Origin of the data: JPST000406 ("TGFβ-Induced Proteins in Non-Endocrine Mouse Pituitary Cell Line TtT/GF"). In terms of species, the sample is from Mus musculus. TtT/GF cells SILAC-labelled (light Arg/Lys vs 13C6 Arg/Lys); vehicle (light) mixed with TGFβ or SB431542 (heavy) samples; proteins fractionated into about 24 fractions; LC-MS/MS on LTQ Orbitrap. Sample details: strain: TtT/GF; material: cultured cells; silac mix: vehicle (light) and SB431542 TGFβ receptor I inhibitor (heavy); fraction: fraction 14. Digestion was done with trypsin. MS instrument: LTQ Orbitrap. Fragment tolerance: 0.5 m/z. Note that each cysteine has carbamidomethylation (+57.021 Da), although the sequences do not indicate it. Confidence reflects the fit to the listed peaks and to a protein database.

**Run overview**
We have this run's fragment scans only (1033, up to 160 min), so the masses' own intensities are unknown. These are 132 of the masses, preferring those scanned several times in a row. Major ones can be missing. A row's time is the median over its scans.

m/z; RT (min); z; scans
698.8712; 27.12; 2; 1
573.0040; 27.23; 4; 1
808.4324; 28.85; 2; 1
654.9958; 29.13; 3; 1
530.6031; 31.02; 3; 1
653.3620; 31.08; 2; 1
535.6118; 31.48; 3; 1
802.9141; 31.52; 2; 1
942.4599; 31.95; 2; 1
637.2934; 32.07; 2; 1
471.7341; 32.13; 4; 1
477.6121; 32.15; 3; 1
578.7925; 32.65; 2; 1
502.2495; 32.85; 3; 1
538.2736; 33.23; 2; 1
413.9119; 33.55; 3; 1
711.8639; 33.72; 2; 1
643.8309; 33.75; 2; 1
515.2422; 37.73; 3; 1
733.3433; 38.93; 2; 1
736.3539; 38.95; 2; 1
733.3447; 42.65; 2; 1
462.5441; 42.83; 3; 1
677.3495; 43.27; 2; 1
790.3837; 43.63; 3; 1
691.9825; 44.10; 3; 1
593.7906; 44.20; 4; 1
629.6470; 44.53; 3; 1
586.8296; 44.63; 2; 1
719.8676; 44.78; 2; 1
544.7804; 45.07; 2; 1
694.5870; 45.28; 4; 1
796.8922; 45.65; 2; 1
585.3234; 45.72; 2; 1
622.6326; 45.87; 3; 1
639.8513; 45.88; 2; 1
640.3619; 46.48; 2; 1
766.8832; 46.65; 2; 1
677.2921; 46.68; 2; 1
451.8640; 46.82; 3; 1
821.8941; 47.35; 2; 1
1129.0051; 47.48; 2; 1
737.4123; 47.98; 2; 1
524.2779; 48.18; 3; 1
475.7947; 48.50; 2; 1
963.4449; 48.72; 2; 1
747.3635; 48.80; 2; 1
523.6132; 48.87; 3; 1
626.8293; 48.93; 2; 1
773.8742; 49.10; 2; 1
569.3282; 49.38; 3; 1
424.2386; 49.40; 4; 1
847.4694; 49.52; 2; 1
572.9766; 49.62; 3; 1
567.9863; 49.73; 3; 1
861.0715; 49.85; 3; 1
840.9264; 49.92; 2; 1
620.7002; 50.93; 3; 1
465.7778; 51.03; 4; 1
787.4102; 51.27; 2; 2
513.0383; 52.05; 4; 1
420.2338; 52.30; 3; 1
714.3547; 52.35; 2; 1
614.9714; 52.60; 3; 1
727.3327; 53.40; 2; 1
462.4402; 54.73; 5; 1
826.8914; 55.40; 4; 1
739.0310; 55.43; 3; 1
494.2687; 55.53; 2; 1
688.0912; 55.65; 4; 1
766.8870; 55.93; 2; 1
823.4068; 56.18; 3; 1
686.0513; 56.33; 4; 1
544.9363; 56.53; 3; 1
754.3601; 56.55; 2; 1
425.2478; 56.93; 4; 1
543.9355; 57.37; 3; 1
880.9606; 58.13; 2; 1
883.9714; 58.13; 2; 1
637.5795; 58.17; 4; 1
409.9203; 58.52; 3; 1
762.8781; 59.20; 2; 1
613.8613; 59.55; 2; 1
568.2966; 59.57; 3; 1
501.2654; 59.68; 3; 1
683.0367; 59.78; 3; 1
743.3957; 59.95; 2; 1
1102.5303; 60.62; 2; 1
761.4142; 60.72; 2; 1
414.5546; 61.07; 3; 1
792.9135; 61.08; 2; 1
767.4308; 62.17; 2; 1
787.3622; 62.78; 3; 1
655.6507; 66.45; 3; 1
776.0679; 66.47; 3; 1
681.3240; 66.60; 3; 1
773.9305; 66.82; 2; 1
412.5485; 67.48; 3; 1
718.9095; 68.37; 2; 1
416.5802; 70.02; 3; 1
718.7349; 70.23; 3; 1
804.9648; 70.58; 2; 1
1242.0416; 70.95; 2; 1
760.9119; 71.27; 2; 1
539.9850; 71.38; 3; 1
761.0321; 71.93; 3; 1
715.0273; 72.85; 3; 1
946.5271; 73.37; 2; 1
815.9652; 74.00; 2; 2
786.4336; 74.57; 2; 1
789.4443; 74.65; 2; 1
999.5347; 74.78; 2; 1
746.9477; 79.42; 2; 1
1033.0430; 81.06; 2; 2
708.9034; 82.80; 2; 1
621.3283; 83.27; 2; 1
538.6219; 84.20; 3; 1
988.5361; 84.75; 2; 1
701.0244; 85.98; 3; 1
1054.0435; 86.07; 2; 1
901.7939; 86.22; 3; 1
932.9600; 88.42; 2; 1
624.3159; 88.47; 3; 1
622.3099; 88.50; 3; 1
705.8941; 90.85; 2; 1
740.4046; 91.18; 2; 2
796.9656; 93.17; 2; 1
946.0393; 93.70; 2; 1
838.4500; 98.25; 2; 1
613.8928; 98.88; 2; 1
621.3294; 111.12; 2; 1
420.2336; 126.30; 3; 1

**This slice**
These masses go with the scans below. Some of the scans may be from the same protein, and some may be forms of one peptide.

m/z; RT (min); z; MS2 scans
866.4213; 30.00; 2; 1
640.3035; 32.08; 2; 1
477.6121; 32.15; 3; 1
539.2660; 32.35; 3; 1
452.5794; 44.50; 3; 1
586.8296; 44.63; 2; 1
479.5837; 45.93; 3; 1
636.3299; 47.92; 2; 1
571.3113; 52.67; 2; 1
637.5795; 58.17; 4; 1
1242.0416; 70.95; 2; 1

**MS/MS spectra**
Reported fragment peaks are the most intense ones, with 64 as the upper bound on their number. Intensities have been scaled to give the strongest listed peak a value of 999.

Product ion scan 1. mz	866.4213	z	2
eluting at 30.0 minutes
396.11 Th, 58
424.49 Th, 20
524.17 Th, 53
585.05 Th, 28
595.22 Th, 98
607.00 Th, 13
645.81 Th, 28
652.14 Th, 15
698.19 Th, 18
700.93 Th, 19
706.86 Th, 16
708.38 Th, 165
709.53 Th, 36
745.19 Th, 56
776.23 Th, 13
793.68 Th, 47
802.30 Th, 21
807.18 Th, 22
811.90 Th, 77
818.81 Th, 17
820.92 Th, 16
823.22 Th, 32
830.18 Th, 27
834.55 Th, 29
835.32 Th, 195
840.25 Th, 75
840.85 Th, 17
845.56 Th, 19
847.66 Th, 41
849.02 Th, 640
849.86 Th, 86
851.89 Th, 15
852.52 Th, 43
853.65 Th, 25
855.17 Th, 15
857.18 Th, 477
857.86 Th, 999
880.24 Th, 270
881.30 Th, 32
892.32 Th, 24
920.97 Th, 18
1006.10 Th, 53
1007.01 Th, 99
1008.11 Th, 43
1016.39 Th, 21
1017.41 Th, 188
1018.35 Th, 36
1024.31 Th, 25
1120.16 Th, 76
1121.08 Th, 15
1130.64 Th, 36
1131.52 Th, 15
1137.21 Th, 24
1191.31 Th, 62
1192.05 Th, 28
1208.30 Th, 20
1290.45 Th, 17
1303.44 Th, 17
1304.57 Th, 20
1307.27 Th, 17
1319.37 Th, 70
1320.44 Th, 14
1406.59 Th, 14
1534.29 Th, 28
Best hit: QNAQCLHGDIAQSQR[Label:13C(6)]
How sure: 0.99
From: ATP-dependent RNA helicase DDX50 (Ddx50, Q99MJ9)
What each peak is:
857.86 → precursor-H2O^2
880.24 → y8
835.32 → b7-NH3
1017.41 → y9
708.38 → y6
595.22 → y5
396.11 → y3
745.19 → y13^2
524.17 → y4
1130.64 → y10
1018.35 → y9 13C
709.53 → y6 13C
823.22 → y7
645.81 → y11^2
585.05 → b5-NH3
1024.31 → b9
892.32 → b8-NH3
802.30 → y14^2
698.19 → b6-NH3
1131.52 → y10 13C

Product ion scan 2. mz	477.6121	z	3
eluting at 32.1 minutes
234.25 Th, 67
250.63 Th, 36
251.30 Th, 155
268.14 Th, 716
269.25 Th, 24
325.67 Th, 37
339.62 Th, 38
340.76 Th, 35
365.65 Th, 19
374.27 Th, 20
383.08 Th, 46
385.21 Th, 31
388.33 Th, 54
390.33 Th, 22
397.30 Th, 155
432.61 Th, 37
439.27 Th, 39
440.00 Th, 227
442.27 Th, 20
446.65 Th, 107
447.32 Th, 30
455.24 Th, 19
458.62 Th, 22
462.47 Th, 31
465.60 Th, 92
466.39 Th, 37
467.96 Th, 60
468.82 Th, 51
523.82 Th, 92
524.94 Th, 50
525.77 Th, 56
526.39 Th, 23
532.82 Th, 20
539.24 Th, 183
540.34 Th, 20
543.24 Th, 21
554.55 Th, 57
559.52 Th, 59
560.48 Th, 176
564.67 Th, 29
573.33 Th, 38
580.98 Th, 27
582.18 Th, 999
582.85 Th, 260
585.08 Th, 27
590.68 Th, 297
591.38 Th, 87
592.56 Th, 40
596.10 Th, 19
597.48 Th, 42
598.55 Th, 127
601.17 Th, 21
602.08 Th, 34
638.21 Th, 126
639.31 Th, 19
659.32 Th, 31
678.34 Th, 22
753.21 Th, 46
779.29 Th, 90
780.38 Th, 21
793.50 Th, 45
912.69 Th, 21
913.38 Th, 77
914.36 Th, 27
Best hit: LHK[Label:13C(6)]PPVDVGVDSR[Label:13C(6)]
How sure: 0.99
From: Monocarboxylate transporter 4 (Slc16a3, P57787)
What each peak is:
582.18 → b11^2
268.14 → y2
590.68 → y11^2
440.00 → y12^3
539.24 → y5
397.30 → b7^2
638.21 → y6
446.65 → b8^2
523.82 → y10^2
383.08 → y3
753.21 → y7
793.50 → b7
385.21 → b3
659.32 → y12^2
678.34 → b6
540.34 → y5 13C
639.31 → y6 13C

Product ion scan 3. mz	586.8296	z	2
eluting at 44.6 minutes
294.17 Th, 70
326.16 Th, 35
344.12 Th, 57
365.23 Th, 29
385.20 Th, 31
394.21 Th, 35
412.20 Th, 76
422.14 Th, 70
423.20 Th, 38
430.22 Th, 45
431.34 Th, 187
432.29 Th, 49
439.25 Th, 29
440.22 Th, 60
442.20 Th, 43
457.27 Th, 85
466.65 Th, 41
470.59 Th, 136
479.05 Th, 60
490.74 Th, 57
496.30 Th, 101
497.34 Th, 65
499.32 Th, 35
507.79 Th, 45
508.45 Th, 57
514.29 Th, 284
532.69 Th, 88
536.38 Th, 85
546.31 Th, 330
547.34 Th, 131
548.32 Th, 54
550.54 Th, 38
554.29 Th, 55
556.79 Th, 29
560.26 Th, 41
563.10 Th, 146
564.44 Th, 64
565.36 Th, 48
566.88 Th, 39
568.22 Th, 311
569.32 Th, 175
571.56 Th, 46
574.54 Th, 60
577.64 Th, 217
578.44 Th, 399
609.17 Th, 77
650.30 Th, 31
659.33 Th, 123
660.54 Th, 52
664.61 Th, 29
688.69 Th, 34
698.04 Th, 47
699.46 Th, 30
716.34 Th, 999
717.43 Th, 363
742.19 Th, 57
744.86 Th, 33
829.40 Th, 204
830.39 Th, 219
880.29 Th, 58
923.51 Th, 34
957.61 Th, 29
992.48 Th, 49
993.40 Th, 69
Best hit: TGGQLGLDHLR[Label:13C(6)]
How sure: 0.99
From: Rab3 GTPase-activating protein catalytic subunit (Rab3gap1, Q80UJ7)
What each peak is:
716.34 → y6
717.43 → y6 13C
546.31 → y4
514.29 → b6
577.64 → precursor-H2O^2
829.40 → y7
431.34 → y3
547.34 → y4 13C
659.33 → y5
496.30 → b6-H2O
457.27 → b5
536.38 → y10^2
294.17 → y2
440.22 → b5-NH3
344.12 → b4
992.48 → b10
432.29 → y3 13C
507.79 → y9^2
326.16 → b4-H2O
699.46 → y6-NH3
957.61 → y8
439.25 → b5-H2O

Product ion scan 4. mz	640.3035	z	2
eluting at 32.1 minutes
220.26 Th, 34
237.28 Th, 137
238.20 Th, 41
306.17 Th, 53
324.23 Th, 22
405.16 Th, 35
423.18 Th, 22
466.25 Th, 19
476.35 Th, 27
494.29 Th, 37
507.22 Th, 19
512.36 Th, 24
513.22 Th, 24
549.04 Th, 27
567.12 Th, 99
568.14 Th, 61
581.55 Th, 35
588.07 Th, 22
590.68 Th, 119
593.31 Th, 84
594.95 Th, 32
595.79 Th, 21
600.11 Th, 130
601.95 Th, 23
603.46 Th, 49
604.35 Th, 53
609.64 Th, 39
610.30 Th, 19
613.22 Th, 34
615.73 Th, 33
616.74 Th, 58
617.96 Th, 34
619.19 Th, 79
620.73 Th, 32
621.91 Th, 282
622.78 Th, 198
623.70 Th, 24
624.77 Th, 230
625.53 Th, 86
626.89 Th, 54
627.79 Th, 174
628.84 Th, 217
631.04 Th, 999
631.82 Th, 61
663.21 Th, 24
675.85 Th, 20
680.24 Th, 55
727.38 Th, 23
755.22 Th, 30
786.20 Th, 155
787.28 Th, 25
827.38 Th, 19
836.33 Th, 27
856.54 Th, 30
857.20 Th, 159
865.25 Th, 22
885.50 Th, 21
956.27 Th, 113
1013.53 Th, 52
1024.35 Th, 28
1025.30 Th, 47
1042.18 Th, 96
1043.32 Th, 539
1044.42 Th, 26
Best hit: VHSVAWSCDGR[Label:13C(6)]
How sure: 0.99
From: THO complex subunit 3 (Thoc3, Q8VE80)
What each peak is:
631.04 → precursor-H2O^2
1043.32 → y9
857.20 → y7
786.20 → y6
600.11 → y5
590.68 → y10^2
956.27 → y8
1042.18 → b9
680.24 → b6
306.17 → b3-H2O
494.29 → b5
405.16 → b4-H2O
1024.35 → b9-H2O
1044.42 → y9 13C
787.28 → y6 13C
423.18 → b4

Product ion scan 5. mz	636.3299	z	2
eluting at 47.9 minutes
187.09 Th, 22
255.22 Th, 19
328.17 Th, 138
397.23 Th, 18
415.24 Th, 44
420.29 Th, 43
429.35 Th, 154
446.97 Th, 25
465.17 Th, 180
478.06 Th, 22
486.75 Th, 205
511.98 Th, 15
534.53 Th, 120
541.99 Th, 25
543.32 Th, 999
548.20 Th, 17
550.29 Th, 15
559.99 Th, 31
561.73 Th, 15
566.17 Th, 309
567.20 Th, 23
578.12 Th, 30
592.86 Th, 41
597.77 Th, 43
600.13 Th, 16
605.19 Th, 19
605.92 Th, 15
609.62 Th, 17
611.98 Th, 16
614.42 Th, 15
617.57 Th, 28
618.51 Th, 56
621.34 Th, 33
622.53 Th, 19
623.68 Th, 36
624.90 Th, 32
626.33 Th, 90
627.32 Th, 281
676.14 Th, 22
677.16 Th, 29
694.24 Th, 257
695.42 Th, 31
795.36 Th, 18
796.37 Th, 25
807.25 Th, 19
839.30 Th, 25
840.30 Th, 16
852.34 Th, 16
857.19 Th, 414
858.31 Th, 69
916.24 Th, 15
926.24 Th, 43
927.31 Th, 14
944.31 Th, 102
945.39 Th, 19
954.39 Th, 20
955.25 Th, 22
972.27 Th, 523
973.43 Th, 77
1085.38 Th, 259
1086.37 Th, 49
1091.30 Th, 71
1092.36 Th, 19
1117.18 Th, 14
Best hit: SVIDYQTHFR[Label:13C(6)]
How sure: 0.99
From: Transmembrane emp24 domain-containing protein 7 (Tmed7, D3YZZ5)
What each peak is:
543.32 → y8^2
972.27 → y7
857.19 → y6
566.17 → y4
627.32 → precursor-H2O^2
1085.38 → y8
694.24 → y5
486.75 → y7^2
465.17 → y3
429.35 → y6^2
328.17 → y2
944.31 → b8
973.43 → y7 13C
1091.30 → b9
858.31 → y6 13C
1086.37 → y8 13C
415.24 → b4
926.24 → b8-H2O
592.86 → y9^2
695.42 → y5 13C
578.12 → b5
677.16 → y5-NH3
839.30 → y6-H2O
567.20 → y4 13C
955.25 → y7-NH3
676.14 → y5-H2O
187.09 → b2
954.39 → y7-H2O
1092.36 → b9 13C
945.39 → b8 13C

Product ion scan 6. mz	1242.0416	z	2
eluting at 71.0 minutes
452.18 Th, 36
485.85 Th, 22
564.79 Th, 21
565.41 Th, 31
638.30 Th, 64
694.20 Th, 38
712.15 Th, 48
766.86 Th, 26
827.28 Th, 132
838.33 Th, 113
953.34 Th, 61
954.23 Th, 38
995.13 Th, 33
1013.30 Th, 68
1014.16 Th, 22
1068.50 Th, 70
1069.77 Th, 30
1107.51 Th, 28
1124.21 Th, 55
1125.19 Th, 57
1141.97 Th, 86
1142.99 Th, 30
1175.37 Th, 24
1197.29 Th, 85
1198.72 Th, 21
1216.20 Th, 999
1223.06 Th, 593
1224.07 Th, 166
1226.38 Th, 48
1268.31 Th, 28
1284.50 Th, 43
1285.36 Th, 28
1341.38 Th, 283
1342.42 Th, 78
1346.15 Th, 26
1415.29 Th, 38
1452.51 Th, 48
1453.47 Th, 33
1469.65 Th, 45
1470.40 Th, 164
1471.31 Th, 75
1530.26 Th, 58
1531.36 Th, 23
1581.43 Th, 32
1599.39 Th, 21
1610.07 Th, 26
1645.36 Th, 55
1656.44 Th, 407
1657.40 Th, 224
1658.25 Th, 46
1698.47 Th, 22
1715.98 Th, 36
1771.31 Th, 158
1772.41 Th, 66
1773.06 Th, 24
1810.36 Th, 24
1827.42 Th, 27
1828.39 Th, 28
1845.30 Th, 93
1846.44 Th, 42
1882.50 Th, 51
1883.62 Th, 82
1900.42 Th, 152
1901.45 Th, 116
Best hit: GPDEAIEDGEEGSEDDAEWVVTK[Label:13C(6)]
How sure: 0.99
From: EH domain-containing protein 2 (Ehd2, Q8BH64)
What each peak is:
1656.44 → y15
1341.38 → y12
1657.40 → y15 13C
1470.40 → y13
1771.31 → y16
1900.42 → y17
827.28 → b8
1901.45 → y17 13C
838.33 → y7
1845.30 → b18
1141.97 → b11
1197.29 → y10
1883.62 → y17-NH3
1342.42 → y12 13C
1471.31 → y13 13C
1068.50 → y9
1013.30 → b10
1772.41 → y16 13C
638.30 → y5
953.34 → y8
1530.26 → b15
1124.21 → b11-H2O
1645.36 → b16
1882.50 → y17-H2O
712.15 → b7
1452.51 → y13-H2O
1284.50 → y11
1846.44 → b18 13C
954.23 → y8 13C
1415.29 → b14
694.20 → b7-H2O
452.18 → y4
995.13 → b10-H2O
1581.43 → y14-H2O
1142.99 → b11 13C
1828.39 → b18-H2O 13C
1268.31 → b13-H2O
1107.51 → y20^2
1285.36 → y11 13C
1827.42 → b18-H2O
1531.36 → b15 13C
1014.16 → b10 13C
1698.47 → b17-H2O
1599.39 → y14

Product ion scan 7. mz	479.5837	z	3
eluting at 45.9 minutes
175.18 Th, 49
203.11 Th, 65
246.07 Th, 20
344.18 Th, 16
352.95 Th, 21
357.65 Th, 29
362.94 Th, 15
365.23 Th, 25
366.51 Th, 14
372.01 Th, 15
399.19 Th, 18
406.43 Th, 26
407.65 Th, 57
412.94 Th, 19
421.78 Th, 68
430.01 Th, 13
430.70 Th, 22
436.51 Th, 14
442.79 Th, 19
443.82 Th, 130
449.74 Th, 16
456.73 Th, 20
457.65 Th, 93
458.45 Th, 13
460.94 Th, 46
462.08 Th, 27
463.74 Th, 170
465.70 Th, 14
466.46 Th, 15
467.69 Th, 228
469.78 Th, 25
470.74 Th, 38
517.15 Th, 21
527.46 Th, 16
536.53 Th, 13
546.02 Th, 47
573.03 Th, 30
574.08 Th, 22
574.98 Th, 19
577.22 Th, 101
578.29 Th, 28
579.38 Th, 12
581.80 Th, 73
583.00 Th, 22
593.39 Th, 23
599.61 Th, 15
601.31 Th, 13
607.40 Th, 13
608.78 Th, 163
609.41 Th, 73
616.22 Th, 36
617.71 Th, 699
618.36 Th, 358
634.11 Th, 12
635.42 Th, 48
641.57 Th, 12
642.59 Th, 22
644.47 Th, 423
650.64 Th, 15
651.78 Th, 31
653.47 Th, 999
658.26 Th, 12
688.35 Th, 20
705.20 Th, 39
Best hit: MASGHTFQPDLVK[Label:13C(6)]
How sure: 0.99
From: Acetoacetyl-CoA synthetase (Aacs, Q9D2R0)
What each peak is:
653.47 → y12^2
617.71 → y11^2
644.47 → y12-H2O^2
608.78 → y11-H2O^2
577.22 → y5
203.11 → b2
705.20 → y6
578.29 → y5 13C
365.23 → y3
593.39 → b11^2
430.70 → b8^2

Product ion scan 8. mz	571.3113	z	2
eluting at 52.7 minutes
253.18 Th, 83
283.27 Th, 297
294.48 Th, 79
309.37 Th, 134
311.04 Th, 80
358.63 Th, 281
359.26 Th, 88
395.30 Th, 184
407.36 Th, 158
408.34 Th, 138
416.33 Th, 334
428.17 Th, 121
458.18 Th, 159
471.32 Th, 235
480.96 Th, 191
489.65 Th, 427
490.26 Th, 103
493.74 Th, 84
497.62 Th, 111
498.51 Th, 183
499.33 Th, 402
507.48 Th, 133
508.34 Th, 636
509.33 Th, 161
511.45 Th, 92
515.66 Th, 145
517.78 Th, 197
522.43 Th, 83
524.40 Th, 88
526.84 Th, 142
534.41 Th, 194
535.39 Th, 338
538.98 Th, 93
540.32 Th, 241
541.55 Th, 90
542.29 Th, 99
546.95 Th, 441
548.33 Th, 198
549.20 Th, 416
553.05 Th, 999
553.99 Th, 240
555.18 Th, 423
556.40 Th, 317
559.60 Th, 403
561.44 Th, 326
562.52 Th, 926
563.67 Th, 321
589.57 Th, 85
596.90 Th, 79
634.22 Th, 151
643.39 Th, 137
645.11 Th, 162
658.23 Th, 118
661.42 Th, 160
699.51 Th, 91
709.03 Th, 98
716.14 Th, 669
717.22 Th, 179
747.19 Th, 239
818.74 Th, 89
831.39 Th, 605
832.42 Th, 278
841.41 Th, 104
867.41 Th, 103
Best hit: YFDHALTLR[Label:13C(6)]
How sure: 0.99
From: Protein FAM91A1 (Fam91a1, Q3UVG3)
What each peak is:
562.52 → precursor-H2O^2
716.14 → y6
508.34 → y4
831.39 → y7
489.65 → y8^2
416.33 → y7^2
832.42 → y7 13C
747.19 → b6
395.30 → y3
717.22 → y6 13C
509.33 → y4 13C
634.22 → b5
311.04 → b2

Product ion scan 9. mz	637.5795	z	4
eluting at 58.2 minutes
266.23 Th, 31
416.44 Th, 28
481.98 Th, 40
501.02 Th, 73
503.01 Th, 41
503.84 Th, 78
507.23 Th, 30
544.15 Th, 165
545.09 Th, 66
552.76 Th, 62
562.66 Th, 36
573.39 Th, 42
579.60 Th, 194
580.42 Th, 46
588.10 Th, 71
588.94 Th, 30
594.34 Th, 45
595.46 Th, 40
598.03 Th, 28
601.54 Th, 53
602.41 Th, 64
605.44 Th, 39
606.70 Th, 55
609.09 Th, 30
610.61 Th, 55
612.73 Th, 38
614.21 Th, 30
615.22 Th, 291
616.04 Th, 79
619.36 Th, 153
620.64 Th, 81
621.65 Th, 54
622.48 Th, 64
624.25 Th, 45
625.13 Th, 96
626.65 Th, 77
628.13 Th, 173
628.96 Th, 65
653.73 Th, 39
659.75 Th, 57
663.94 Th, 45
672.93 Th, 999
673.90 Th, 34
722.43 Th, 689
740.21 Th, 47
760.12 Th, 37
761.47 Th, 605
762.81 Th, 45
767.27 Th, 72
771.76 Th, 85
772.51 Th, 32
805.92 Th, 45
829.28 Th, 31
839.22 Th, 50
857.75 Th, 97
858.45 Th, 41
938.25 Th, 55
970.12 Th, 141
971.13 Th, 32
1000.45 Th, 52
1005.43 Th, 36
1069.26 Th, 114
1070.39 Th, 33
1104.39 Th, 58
Best hit: MK[Label:13C(6)]PPAACAGDVVDAASPASTVNHLR[Label:13C(6)]
How sure: 0.99
From: Thimet oligopeptidase (Thop1, Q8C1A5)
What each peak is:
672.93 → y13^2
722.43 → y14^2
761.47 → y23^3
615.22 → y12^2
857.75 → y17^2
771.76 → y15^2
1104.39 → b11
1005.43 → b10

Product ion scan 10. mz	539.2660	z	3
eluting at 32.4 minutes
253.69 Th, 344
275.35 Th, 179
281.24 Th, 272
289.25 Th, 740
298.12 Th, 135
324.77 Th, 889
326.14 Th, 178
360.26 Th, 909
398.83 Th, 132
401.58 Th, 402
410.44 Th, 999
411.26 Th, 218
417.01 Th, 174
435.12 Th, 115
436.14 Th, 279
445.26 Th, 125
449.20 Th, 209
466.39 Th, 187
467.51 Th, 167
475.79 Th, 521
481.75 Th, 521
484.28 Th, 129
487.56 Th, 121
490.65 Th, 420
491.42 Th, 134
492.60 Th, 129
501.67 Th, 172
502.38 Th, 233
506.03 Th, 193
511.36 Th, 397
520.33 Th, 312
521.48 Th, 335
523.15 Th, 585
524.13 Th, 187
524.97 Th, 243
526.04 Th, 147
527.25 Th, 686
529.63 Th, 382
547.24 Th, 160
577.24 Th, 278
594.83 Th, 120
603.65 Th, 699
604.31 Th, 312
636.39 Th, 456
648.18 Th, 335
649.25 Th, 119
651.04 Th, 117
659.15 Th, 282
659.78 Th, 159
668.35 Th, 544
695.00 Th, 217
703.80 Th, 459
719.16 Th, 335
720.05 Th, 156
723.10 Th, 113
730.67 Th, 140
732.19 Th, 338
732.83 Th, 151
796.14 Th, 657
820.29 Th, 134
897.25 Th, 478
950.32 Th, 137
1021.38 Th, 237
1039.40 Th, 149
Best hit: HCHAAAATCILEAGK[Label:13C(6)]
How sure: 0.99
From: COMM domain-containing protein 3 (Commd3, Q63829)
What each peak is:
360.26 → b7^2
324.77 → b6^2
289.25 → b5^2
603.65 → b11^2
796.14 → y7
523.15 → y5
668.35 → b12^2
897.25 → y8
703.80 → b13^2
636.39 → y6
490.65 → b9^2
253.69 → b4^2
732.19 → b14^2
719.16 → b7
648.18 → b6
520.33 → y10^2
577.24 → b5
281.24 → y3
449.20 → y8^2
506.03 → b4
524.13 → y5 13C
417.01 → b3-H2O
659.78 → y13^2
720.05 → b7 13C
1039.40 → y10
298.12 → b2
820.29 → b8
398.83 → y7^2
594.83 → b11-H2O^2
649.25 → b6 13C
435.12 → b3

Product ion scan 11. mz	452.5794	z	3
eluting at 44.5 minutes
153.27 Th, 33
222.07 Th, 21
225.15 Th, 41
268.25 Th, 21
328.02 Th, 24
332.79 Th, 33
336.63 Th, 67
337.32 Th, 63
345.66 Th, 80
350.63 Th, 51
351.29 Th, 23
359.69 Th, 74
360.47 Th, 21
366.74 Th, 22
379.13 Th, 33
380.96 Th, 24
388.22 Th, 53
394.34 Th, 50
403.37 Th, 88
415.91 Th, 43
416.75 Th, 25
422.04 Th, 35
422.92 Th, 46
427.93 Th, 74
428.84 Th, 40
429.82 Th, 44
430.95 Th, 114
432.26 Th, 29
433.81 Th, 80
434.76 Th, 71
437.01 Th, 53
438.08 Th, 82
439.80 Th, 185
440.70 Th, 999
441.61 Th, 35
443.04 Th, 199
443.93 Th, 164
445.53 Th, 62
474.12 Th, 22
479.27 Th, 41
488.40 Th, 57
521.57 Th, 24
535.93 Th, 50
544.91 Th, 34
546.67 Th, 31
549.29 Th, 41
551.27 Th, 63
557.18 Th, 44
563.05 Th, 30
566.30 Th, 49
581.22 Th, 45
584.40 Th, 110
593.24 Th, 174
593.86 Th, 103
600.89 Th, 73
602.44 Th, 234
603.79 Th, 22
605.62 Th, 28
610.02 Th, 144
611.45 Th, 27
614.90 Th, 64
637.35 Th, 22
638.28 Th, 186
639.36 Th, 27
Best hit: HSGLWHSGLIDK[Label:13C(6)]
How sure: 0.99
From: Torsin-1B (Tor1b, Q9ER41)
What each peak is:
602.44 → b11^2
638.28 → y6
593.24 → b11-H2O^2
610.02 → y11^2
403.37 → b7^2
551.27 → y5
581.22 → b5
225.15 → b2
639.36 → y6 13C
268.25 → y2

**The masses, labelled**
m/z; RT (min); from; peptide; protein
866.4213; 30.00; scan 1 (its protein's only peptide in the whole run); QNAQCLHGDIAQSQR[Label:13C(6)]; Ddx50 (rests on one peptide)
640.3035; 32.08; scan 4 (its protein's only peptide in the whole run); VHSVAWSCDGR[Label:13C(6)]; Thoc3 (rests on one peptide)
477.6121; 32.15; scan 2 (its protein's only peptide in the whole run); LHK[Label:13C(6)]PPVDVGVDSR[Label:13C(6)]; Slc16a3 (rests on one peptide)
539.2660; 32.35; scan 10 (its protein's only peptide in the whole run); HCHAAAATCILEAGK[Label:13C(6)]; Commd3 (rests on one peptide)
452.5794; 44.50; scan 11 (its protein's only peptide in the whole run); HSGLWHSGLIDK[Label:13C(6)]; Tor1b (rests on one peptide)
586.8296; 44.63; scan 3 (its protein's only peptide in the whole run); TGGQLGLDHLR[Label:13C(6)]; Rab3gap1 (rests on one peptide)
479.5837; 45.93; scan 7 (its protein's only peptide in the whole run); MASGHTFQPDLVK[Label:13C(6)]; Aacs (rests on one peptide)
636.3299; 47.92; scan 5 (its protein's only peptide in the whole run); SVIDYQTHFR[Label:13C(6)]; Tmed7 (rests on one peptide)
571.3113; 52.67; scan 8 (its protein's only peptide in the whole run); YFDHALTLR[Label:13C(6)]; Fam91a1 (rests on one peptide)
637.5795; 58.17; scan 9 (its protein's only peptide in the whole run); MK[Label:13C(6)]PPAACAGDVVDAASPASTVNHLR[Label:13C(6)]; Thop1 (rests on one peptide)
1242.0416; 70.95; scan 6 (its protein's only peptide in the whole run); GPDEAIEDGEEGSEDDAEWVVTK[Label:13C(6)]; Ehd2 (rests on one peptide)